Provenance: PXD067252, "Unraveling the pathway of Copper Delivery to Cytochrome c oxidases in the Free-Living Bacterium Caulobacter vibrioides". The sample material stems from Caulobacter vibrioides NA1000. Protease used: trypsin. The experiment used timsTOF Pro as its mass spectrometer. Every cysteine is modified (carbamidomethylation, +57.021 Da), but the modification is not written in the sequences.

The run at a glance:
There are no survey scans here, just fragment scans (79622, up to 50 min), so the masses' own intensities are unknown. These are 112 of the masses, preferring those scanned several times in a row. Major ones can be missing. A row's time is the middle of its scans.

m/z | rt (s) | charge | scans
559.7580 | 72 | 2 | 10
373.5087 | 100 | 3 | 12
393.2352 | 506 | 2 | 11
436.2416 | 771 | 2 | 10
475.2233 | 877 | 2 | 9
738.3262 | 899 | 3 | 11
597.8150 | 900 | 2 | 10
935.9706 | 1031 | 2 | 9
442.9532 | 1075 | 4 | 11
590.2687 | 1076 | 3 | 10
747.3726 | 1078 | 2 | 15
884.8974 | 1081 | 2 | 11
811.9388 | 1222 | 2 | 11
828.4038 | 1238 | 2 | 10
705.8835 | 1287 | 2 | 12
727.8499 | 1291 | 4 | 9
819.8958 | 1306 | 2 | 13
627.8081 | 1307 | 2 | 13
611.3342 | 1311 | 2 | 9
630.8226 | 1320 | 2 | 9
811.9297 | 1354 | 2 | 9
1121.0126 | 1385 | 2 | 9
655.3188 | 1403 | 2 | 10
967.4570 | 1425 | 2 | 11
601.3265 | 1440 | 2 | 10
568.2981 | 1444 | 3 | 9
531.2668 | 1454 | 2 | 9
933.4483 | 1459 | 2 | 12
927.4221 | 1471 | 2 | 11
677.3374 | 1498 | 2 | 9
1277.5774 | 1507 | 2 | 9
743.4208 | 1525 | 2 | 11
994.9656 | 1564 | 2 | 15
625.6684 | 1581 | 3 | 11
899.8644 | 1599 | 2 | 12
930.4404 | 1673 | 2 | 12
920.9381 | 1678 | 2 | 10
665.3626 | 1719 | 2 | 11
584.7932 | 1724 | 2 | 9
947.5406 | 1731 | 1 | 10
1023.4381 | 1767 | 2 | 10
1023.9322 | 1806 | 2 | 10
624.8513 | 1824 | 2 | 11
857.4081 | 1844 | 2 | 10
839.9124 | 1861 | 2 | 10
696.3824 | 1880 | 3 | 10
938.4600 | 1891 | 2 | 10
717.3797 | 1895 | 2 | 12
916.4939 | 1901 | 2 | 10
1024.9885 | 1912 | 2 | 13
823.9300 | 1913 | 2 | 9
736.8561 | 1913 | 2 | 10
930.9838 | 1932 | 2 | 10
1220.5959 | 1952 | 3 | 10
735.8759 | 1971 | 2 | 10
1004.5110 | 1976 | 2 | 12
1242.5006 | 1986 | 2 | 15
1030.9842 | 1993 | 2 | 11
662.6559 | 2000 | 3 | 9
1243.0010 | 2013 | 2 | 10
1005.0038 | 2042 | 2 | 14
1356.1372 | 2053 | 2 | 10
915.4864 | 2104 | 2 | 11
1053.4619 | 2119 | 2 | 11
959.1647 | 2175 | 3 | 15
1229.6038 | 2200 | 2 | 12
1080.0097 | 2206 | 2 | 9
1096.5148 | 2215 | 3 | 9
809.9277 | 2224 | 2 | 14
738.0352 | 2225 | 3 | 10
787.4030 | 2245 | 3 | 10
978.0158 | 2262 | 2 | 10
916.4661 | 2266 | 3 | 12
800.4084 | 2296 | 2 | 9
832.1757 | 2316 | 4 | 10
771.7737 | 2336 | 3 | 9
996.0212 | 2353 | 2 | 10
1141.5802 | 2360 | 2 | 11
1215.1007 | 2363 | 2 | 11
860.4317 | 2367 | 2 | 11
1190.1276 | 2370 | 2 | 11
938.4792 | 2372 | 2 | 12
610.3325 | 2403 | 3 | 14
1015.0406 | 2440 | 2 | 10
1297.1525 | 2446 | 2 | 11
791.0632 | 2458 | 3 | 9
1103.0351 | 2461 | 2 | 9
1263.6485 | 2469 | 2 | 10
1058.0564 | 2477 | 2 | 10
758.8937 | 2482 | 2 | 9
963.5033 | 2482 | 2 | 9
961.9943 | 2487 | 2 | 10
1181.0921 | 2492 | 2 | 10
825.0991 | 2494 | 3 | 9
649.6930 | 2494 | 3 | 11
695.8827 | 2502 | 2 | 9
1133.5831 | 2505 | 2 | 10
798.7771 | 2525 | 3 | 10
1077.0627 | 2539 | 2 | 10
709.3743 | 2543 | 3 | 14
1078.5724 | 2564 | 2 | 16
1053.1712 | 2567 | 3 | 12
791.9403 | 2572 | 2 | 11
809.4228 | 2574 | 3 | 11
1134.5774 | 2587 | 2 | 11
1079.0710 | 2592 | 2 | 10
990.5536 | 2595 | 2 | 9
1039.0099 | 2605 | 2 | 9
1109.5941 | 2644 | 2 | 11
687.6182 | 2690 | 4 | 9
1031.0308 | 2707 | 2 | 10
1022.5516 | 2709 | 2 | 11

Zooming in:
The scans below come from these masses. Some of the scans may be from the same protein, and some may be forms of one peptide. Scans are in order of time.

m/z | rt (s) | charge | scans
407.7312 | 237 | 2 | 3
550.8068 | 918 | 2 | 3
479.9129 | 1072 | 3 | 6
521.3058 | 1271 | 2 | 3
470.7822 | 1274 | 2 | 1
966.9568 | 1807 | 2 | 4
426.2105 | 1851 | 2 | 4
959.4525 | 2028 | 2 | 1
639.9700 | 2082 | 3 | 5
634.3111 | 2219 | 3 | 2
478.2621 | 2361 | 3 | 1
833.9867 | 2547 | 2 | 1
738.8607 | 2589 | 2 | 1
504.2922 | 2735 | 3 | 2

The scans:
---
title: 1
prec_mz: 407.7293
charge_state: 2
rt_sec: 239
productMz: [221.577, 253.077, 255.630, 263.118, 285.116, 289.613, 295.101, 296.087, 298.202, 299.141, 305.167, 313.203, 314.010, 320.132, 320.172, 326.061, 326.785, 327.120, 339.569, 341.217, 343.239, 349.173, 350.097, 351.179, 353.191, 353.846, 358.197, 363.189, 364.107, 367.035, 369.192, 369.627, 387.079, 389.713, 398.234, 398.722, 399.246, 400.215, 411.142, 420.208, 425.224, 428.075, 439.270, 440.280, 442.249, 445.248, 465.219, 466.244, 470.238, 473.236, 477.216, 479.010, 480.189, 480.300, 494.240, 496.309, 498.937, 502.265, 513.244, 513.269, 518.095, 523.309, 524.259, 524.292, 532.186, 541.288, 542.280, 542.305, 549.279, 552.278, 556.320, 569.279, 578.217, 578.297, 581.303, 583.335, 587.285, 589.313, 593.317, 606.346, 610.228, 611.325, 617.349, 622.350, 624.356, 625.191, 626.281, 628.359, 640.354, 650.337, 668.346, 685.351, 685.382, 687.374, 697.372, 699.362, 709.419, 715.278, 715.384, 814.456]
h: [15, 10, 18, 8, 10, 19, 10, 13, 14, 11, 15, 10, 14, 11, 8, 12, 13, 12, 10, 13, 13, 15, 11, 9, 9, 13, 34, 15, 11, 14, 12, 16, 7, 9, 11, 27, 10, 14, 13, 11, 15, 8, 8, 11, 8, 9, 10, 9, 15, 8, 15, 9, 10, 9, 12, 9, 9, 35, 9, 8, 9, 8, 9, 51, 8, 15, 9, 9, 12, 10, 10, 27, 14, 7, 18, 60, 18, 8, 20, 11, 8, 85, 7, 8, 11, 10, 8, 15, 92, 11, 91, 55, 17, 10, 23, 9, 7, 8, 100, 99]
Peak identities: 313.203 is b3, 353.191 is b4-17, 358.197 is y8^2, 398.722 is parent-18^2, 445.248 is y5, 502.265 is y6, 524.292 is b6, 583.335 is a7, 593.317 is b7-18, 611.325 is b7, 640.354 is y7-18, 650.337 is b8-18, 668.346 is b8, 697.372 is y8-18, 715.384 is y8, 814.456 is parent
Peptide candidates:
* VGRGPGSGK 99%
From: Large ribosomal subunit protein uL15 (rplO, B8H4F3)

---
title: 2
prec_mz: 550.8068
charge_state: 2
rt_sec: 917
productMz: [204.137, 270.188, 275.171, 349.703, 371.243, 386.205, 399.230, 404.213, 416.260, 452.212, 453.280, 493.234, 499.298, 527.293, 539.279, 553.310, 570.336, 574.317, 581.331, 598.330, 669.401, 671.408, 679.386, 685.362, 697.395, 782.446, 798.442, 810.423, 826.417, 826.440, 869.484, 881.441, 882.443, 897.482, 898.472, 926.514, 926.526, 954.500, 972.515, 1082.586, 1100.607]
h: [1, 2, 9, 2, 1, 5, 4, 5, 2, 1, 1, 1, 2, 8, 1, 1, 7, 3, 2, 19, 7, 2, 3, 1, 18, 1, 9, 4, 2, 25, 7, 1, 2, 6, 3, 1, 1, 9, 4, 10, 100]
Peak identities: 204.137 is y2, 270.188 is b2, 275.171 is y3, 371.243 is a3, 386.205 is y4-18, 399.230 is b3, 404.213 is y4, 499.298 is a4, 527.293 is b4, 570.336 is a5, 574.317 is y6, 598.330 is b5, 669.401 is a6, 679.386 is b6-18, 697.395 is b6, 798.442 is a7, 826.440 is b7, 869.484 is a8, 897.482 is b8, 954.500 is b9, 1100.607 is parent
Peptide candidates:
* RLEQAVEAGK 99%
From: Large ribosomal subunit protein uL15 (rplO, B8H4F3)

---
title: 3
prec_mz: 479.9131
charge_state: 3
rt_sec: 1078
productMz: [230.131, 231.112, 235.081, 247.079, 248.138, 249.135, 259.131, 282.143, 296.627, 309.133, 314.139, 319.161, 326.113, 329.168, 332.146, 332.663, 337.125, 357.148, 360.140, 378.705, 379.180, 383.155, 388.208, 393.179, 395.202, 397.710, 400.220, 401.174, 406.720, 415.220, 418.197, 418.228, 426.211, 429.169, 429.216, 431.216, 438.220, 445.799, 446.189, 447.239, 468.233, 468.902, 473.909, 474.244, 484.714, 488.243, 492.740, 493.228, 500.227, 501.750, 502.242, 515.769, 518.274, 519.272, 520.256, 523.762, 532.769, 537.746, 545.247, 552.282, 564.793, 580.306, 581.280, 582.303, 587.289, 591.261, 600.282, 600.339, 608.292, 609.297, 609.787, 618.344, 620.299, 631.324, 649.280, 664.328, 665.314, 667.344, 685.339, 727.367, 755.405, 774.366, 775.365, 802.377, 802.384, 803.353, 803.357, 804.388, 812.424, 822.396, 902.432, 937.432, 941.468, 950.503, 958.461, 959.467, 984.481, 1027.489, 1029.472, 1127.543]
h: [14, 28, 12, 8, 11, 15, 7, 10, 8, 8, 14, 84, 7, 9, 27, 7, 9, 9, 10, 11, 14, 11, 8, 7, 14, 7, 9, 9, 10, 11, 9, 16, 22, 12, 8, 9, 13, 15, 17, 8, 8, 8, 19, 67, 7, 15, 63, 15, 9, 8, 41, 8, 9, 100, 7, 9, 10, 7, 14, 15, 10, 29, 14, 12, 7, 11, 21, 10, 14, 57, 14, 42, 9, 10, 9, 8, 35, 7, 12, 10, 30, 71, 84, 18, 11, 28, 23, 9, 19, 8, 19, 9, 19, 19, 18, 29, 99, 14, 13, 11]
Peak identities: none
Peptide candidates: no confident match

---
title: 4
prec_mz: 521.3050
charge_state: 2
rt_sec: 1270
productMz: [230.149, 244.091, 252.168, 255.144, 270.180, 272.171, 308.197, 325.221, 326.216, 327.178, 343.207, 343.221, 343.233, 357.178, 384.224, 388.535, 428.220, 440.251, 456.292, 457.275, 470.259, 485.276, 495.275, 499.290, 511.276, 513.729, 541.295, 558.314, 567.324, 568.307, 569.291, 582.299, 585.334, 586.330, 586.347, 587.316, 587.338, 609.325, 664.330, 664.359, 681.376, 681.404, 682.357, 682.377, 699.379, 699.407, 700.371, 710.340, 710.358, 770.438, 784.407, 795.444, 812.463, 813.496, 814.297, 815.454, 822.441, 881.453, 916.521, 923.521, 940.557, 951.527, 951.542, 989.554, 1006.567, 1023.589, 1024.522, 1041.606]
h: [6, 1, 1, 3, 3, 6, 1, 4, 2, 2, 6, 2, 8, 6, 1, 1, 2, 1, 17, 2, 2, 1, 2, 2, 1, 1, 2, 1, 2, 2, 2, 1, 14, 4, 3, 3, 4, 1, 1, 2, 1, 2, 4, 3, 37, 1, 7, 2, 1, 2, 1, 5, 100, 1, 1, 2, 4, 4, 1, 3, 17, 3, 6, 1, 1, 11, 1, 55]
Peak identities: 230.149 is b2, 244.091 is internal NE, 255.144 is y2-17, 272.171 is y2, 325.221 is b3-18, 343.207 is y3, 343.233 is b3, 357.178 is internal LNE, 440.251 is b4-17, 456.292 is y4, 457.275 is b4, 470.259 is internal LNEL, 567.324 is y5-18, 568.307 is b5-18, 569.291 is b5-17, 585.334 is y5, 681.376 is y6-18, 682.357 is y6-17, 682.377 is b6-17, 699.379 is y6, 699.407 is b6, 770.438 is b7, 795.444 is y7-17, 812.463 is y7, 923.521 is y8-17, 940.557 is y8, 1041.606 is parent
Peptide candidates:
* TKLNELAPR 99%
From: Large ribosomal subunit protein uL15 (rplO, B8H4F3)

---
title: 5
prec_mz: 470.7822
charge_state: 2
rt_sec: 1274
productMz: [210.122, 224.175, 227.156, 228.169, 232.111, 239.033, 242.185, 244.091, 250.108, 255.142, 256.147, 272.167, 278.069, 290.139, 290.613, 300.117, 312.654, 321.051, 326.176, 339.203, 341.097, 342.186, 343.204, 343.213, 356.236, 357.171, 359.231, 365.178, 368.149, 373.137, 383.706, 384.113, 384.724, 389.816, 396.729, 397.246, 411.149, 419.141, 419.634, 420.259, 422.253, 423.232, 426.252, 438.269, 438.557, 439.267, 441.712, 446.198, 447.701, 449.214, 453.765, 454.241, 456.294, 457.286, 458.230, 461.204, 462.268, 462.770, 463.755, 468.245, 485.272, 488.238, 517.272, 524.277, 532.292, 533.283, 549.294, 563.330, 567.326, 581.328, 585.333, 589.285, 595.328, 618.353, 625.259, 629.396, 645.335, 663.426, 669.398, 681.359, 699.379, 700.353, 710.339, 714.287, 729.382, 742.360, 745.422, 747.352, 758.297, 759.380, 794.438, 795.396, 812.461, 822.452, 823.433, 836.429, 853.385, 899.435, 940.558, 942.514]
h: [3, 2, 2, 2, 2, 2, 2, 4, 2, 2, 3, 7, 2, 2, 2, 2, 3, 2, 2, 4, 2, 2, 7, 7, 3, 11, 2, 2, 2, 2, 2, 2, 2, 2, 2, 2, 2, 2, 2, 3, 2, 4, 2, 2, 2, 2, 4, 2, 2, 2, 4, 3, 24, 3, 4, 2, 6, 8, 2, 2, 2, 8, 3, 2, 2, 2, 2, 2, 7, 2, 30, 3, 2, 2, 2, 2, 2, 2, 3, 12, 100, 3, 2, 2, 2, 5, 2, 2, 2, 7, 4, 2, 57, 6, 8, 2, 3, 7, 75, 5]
Compared with scan 4, the neutral mass is about 101.05 Da lighter. Shared peaks include scan 4's y2, y3, y4, y5, y6 and y7. Shifted by that mass: scan 4's b3 to 242.185 (b2 here), b4 to 356.236 (b3 here), b7 to 669.398 (b6 here).
Peak identities: 224.175 is b2-18, 242.185 is b2, 255.142 is y2-17, 272.167 is y2, 339.203 is b3-17, 343.213 is y3, 356.236 is b3, 439.267 is y4-17, 456.294 is y4, 462.268 is parent-17^2, 468.245 is b4-17, 485.272 is b4, 567.326 is y5-18, 581.328 is b5-17, 585.333 is y5, 669.398 is b6, 681.359 is y6-18, 699.379 is y6, 794.438 is y7-18, 812.461 is y7, 940.558 is parent
Peptide candidates:
* KLNELAPR 99%
From: Large ribosomal subunit protein uL15 (rplO, B8H4F3)

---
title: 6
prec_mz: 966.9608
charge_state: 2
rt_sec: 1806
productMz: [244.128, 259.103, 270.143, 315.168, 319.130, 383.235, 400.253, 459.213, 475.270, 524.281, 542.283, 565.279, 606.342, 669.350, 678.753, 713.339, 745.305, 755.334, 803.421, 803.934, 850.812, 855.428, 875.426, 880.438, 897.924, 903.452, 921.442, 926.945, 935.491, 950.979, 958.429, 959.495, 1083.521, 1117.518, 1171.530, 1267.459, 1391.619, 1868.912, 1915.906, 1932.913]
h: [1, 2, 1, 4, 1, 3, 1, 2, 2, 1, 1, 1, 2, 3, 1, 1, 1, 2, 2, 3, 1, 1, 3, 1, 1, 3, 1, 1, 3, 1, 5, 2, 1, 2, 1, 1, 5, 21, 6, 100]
Peak identities: 244.128 is b3, 315.168 is b4, 459.213 is y3, 524.281 is b6-18, 669.350 is y5, 875.426 is b9, 1117.518 is b12, 1391.619 is y12, 1932.913 is parent
Peptide candidates:
* SGVAINGFEGGQM(ox)PLHM(ox)R 90%
From: Large ribosomal subunit protein uL15 (rplO, B8H4F3)

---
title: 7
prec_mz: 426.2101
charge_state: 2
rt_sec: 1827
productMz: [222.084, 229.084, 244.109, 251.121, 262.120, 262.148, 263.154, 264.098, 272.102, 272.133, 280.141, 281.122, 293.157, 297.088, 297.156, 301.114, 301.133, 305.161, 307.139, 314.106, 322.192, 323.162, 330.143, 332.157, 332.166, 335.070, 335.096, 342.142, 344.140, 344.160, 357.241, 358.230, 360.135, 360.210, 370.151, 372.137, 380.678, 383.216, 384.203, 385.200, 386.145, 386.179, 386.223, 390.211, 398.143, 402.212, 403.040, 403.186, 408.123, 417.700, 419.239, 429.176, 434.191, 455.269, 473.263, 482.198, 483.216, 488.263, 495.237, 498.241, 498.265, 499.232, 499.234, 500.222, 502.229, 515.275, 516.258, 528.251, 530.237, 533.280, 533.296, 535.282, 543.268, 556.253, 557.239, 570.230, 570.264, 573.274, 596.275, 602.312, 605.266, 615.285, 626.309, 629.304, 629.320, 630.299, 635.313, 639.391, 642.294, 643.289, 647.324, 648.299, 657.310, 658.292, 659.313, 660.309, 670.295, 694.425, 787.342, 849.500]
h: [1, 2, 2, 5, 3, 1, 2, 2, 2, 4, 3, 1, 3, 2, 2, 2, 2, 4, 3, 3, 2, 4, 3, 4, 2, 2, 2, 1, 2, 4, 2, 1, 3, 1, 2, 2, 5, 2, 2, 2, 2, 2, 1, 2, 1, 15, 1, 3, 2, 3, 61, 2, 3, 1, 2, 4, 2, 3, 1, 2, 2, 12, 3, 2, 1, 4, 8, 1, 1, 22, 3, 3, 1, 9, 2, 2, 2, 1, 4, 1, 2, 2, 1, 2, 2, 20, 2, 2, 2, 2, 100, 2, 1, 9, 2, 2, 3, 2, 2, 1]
Peak identities: 262.120 is internal FN, 301.133 is b3-18, 305.161 is y2-17, 322.192 is y2, 402.212 is y3-17, 417.700 is parent-17^2, 419.239 is y3, 515.275 is y4-18, 516.258 is y4-17, 530.237 is b5, 533.280 is y4, 630.299 is y5-17, 647.324 is y5
Peptide candidates:
* GFNNPFR 98%
From: Large ribosomal subunit protein uL15 (rplO, B8H4F3)

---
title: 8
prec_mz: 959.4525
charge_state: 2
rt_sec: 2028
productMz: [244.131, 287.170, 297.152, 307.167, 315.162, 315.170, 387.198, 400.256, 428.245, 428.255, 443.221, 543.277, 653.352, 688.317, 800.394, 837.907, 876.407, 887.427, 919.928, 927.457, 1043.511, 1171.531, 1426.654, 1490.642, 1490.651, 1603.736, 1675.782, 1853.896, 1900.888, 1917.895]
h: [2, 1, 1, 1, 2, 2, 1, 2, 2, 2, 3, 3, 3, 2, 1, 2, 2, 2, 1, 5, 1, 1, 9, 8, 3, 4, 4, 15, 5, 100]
Peak identities: 244.131 is b3, 287.170 is a4, 297.152 is b4-18, 315.170 is b4, 400.256 is a5, 428.255 is b5, 443.221 is y3, 543.277 is b6, 653.352 is y5, 688.317 is y12^2, 800.394 is y6, 876.407 is b9, 887.427 is y16^2, 927.457 is parent-64^2, 1171.531 is y10, 1426.654 is y13-64, 1490.651 is y13, 1603.736 is y14, 1917.895 is parent
Peptide candidates:
* SGVAIN(deam)GFEGGQM(ox)PLHMR 99%
From: Large ribosomal subunit protein uL15 (rplO, B8H4F3)

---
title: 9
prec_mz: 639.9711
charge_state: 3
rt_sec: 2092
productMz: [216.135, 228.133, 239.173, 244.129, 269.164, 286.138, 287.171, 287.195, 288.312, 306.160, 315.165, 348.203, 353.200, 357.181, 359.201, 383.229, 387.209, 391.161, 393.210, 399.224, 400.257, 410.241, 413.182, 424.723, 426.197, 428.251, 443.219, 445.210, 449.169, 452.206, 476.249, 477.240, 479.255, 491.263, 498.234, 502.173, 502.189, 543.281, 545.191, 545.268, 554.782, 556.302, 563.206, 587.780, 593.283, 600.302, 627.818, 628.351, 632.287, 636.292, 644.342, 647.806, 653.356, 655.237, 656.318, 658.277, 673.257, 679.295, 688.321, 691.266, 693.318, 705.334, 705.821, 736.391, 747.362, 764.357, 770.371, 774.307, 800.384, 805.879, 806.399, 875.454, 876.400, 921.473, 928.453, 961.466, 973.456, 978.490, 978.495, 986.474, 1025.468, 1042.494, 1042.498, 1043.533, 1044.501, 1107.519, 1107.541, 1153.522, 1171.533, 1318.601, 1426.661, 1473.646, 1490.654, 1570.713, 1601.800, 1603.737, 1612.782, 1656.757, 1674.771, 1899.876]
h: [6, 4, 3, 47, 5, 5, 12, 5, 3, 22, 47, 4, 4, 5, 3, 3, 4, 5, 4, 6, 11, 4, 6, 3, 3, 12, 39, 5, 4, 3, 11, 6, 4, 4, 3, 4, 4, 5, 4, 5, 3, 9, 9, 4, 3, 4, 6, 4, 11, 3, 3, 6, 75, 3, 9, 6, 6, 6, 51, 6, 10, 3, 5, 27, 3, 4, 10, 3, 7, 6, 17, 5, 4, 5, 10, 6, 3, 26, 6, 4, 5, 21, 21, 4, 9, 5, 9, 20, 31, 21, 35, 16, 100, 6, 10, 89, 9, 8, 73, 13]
Same neutral mass as scan 8, at another charge. Shared peaks include that scan's b9, y3, y5, y6, y10, y12^2, y13 and y14.
Peak identities: 216.135 is a3, 228.133 is internal GVA, 244.129 is b3, 286.138 is internal IN(deam)G, 287.171 is a4, 306.160 is y2, 315.165 is b4, 348.203 is internal PLH, 391.161 is internal GFEG, 399.224 is internal VAIN(deam), 400.257 is a5, 410.241 is b5-18, 426.197 is y3-17, 428.251 is b5, 443.219 is y3, 449.169 is internal N(deam)GFE, 543.281 is b6, 556.302 is y4, 600.302 is b7, 653.356 is y5, 656.318 is y12-64^2, 688.321 is y12^2, 736.391 is y6-64, 747.362 is b8, 800.384 is y6, 876.400 is b9, 921.473 is y8-64, 928.453 is y7, 978.495 is y9-64, 1025.468 is y9-17, 1042.494 is y9, 1107.541 is y10-64, 1153.522 is y10-18, 1171.533 is y10, 1318.601 is y11, 1426.661 is y13-64, 1490.654 is y13, 1603.737 is y14, 1656.757 is y15-18, 1674.771 is y15
Peptide candidates:
* SGVAIN(deam)GFEGGQM(ox)PLHMR 99%
From: Large ribosomal subunit protein uL15 (rplO, B8H4F3)

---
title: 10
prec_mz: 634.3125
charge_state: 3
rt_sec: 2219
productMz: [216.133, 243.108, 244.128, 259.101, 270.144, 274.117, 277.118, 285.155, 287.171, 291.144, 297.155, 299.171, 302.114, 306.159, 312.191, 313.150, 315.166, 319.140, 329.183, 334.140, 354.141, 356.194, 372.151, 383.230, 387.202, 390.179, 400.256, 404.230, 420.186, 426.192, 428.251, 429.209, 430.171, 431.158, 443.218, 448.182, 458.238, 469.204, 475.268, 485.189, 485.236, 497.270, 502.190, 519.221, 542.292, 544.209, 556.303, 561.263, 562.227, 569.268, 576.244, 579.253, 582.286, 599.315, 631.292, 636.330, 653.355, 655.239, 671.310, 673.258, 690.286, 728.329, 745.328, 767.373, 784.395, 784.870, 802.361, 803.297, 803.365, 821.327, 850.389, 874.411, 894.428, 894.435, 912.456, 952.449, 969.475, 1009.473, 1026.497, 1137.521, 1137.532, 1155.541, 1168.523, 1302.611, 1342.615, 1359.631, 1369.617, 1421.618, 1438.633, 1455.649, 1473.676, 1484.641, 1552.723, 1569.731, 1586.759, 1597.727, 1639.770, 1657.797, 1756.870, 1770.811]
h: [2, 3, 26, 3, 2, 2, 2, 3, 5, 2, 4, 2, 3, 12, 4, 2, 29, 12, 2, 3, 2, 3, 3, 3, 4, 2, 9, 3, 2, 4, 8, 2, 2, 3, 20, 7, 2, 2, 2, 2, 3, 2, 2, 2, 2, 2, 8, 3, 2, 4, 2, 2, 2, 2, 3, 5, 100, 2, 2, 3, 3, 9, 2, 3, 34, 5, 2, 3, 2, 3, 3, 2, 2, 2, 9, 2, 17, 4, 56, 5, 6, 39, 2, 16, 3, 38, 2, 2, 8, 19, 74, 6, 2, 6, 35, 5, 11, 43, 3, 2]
Against scan 6, the neutral mass is about 31.99 Da lighter. The peaks in common include that scan's b3 and b4. Shifted by that mass: that scan's y12 to 1359.631.
Peak identities: 216.133 is a3, 243.108 is internal GGQ, 244.128 is b3, 270.144 is y4-17^2, 277.118 is internal FE, 285.155 is internal ING, 287.171 is a4, 297.155 is b4-18, 299.171 is internal AIN, 306.159 is y2, 315.166 is b4, 319.140 is internal NGF, 334.140 is internal GFE, 356.194 is internal AING, 372.151 is internal EGGQ, 400.256 is a5, 426.192 is y3-17, 428.251 is b5, 443.218 is y3, 448.182 is internal NGFE, 542.292 is b6, 556.303 is y4, 569.268 is y10-18^2, 582.286 is b7-17, 599.315 is b7, 636.330 is y5-17, 653.355 is y5, 671.310 is y12-18^2, 728.329 is y13-18^2, 767.373 is y6-17, 784.395 is y6, 784.870 is y14-18^2, 912.456 is y7, 952.449 is y8-17, 969.475 is y8, 1009.473 is y9-17, 1026.497 is y9, 1137.532 is y10-18, 1155.541 is y10, 1302.611 is y11, 1342.615 is y12-17, 1359.631 is y12, 1473.676 is y13, 1569.731 is y14-17, 1586.759 is y14, 1639.770 is y15-18, 1657.797 is y15, 1756.870 is y16
Peptide candidates:
* SGVAINGFEGGQMPLHMR 99%
From: Large ribosomal subunit protein uL15 (rplO, B8H4F3)

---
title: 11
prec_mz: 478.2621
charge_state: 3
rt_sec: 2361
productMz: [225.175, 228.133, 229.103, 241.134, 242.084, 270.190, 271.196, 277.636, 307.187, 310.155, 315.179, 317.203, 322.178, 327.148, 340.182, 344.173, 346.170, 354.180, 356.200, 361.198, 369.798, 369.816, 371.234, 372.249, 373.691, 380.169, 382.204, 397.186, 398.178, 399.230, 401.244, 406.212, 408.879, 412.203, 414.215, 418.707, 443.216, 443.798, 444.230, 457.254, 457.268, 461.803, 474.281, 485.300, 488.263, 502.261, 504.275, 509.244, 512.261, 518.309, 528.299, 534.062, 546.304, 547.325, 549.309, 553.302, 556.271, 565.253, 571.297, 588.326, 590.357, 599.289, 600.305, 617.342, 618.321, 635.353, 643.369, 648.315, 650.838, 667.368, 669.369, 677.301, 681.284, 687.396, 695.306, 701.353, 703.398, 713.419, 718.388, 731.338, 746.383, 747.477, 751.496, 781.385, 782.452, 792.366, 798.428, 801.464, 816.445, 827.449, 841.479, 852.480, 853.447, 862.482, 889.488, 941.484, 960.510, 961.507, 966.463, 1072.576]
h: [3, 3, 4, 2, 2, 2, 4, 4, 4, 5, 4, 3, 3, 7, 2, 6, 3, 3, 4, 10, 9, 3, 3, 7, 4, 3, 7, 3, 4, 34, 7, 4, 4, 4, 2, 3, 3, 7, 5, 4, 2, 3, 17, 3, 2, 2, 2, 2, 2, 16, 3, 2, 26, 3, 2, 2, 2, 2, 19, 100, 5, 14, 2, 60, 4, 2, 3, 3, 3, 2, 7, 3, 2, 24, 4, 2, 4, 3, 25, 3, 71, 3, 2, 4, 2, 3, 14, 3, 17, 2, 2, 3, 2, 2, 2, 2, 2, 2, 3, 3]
Peak identities: 228.133 is internal NL, 270.190 is b2, 344.173 is y2-17, 361.198 is y2, 371.234 is a3, 373.691 is b6^2, 382.204 is b3-17, 399.230 is b3, 414.215 is internal NLW, 457.254 is y3-17, 474.281 is y3, 518.309 is a4, 528.299 is b4-18, 546.304 is b4, 571.297 is y4-17, 588.326 is y4, 600.305 is b5-17, 617.342 is b5, 687.396 is y5, 718.388 is a6, 746.383 is b6, 798.428 is y6-18, 816.445 is y6, 827.449 is b7-18, 941.484 is b8-18, 1072.576 is b9
Peptide candidates:
* RLEFAEVNLWR 99%
From: Large ribosomal subunit protein uL15 (rplO, B8H4F3)

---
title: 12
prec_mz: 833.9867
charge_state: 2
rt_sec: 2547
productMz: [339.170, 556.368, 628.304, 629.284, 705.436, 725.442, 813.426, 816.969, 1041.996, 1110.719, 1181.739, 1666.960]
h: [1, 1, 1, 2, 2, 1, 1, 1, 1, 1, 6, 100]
Peak identities: 628.304 is b7, 705.436 is y14^2, 725.442 is y7-17, 1110.719 is y11, 1181.739 is y12, 1666.960 is parent
Peptide candidates:
* GAELDAAALIAAGVIRR 90%
From: Large ribosomal subunit protein uL15 (rplO, B8H4F3)

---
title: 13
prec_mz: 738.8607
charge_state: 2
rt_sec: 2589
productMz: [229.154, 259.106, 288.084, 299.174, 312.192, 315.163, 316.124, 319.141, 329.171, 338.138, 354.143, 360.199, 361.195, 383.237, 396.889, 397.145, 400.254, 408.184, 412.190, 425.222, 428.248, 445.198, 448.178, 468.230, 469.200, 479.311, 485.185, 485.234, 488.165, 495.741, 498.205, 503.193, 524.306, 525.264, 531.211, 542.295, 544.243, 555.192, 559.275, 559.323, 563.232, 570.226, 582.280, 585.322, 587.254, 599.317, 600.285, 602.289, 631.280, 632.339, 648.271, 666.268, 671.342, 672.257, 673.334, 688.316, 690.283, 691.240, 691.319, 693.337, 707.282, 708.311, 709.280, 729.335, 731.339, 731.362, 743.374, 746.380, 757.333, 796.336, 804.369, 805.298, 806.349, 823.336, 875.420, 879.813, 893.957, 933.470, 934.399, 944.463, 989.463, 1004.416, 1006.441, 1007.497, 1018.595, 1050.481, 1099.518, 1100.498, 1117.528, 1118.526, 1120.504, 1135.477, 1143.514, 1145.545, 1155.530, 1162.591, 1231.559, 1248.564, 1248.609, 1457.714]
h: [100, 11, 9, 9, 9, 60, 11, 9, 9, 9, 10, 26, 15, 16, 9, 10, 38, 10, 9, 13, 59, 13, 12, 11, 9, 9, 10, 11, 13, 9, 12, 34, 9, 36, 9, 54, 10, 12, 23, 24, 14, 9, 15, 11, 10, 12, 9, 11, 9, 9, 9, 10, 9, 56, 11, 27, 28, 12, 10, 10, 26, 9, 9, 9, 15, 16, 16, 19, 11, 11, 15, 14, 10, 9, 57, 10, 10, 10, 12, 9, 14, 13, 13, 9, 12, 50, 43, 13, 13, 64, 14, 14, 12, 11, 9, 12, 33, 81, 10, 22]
Against scan 10, this peptide measures about 424.21 Da lighter. The peaks in common include that scan's b4, b5, b6 and b7. Shifted by that mass: that scan's y5 to 229.154 (y2 here), y9 to 602.289 (y6 here), y10 to 731.339 (y7 here).
Peak identities: 229.154 is y2, 315.163 is b4, 319.141 is internal NGF, 360.199 is y3, 400.254 is a5, 428.248 is b5, 448.178 is internal NGFE, 525.264 is b6-17, 542.295 is b6, 582.280 is b7-17, 599.317 is b7, 602.289 is y6, 731.339 is y7, 746.380 is b8, 875.420 is b9, 989.463 is b11, 1099.518 is b12-18, 1100.498 is b12-17, 1117.528 is b12, 1145.545 is y11-17, 1231.559 is b13-17, 1248.564 is b13
Peptide candidates:
* SGVAINGFEGGQMPL 99%
From: Large ribosomal subunit protein uL15 (rplO, B8H4F3)

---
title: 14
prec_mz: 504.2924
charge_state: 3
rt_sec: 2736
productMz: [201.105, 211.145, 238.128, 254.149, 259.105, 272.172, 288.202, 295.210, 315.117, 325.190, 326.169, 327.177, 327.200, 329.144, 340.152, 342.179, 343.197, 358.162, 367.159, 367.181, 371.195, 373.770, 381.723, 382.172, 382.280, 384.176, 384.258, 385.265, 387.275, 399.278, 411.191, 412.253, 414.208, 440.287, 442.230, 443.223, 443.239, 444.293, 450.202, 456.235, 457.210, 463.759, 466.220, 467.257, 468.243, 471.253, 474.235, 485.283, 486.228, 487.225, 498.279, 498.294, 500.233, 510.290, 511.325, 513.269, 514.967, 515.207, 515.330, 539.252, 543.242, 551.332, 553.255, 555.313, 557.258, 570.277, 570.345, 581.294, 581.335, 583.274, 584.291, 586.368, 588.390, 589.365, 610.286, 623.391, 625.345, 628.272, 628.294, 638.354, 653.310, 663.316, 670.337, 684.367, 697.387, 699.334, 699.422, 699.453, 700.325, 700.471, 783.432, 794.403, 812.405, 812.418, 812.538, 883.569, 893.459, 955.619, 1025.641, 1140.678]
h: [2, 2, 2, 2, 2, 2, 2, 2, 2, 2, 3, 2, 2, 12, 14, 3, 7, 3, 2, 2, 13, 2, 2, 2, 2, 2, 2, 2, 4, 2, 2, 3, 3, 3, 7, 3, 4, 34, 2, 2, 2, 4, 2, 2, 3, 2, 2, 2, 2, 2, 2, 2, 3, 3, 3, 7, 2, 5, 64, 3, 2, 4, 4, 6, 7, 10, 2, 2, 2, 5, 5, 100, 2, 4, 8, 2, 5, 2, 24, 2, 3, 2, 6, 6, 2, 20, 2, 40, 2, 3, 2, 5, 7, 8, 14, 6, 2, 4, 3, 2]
Peak identities: 288.202 is y2, 329.144 is internal DAAA, 340.152 is internal ELD-18, 343.197 is a4, 358.162 is internal ELD, 371.195 is b4, 387.275 is y3, 444.293 is y4, 485.283 is y15^3, 486.228 is b5, 498.294 is parent-18^3, 515.330 is y5, 539.252 is b6-18, 557.258 is b6, 586.368 is y6, 610.286 is b7-18, 628.294 is b7, 699.334 is b8, 699.453 is y7, 794.403 is b9-18, 812.418 is b9, 812.538 is y8, 883.569 is y9, 1025.641 is y11, 1140.678 is y12
Peptide candidates:
* GAELDAAALIAAGVIR 99%
From: Large ribosomal subunit protein uL15 (rplO, B8H4F3)

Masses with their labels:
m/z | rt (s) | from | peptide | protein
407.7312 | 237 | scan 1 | VGRGPGSGK | rplO
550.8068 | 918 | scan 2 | RLEQAVEAGK | rplO
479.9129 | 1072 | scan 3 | unlabelled | -
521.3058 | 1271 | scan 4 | TKLNELAPR | rplO
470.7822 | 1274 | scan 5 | KLNELAPR | rplO
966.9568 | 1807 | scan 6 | SGVAINGFEGGQM(ox)PLHM(ox)R | rplO
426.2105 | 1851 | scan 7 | GFNNPFR | rplO
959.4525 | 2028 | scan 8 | SGVAIN(deam)GFEGGQM(ox)PLHMR | rplO
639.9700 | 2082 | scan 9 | SGVAIN(deam)GFEGGQM(ox)PLHMR | rplO
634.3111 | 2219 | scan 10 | SGVAINGFEGGQMPLHMR | rplO
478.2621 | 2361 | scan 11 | RLEFAEVNLWR | rplO
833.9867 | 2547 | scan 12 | GAELDAAALIAAGVIRR | rplO
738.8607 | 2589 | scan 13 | SGVAINGFEGGQMPL | rplO
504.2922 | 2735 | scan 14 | GAELDAAALIAAGVIR | rplO

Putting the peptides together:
- Scans 1, 2, 4, 5, 6, 7, 8, 9, 10, 11, 12, 13 and 14: 10 peptides of Large ribosomal subunit protein uL15 (rplO, B8H4F3). These scans cover residues 2-10, 20-28, 43-60, 65-90 and 94-110 of its 161 residues.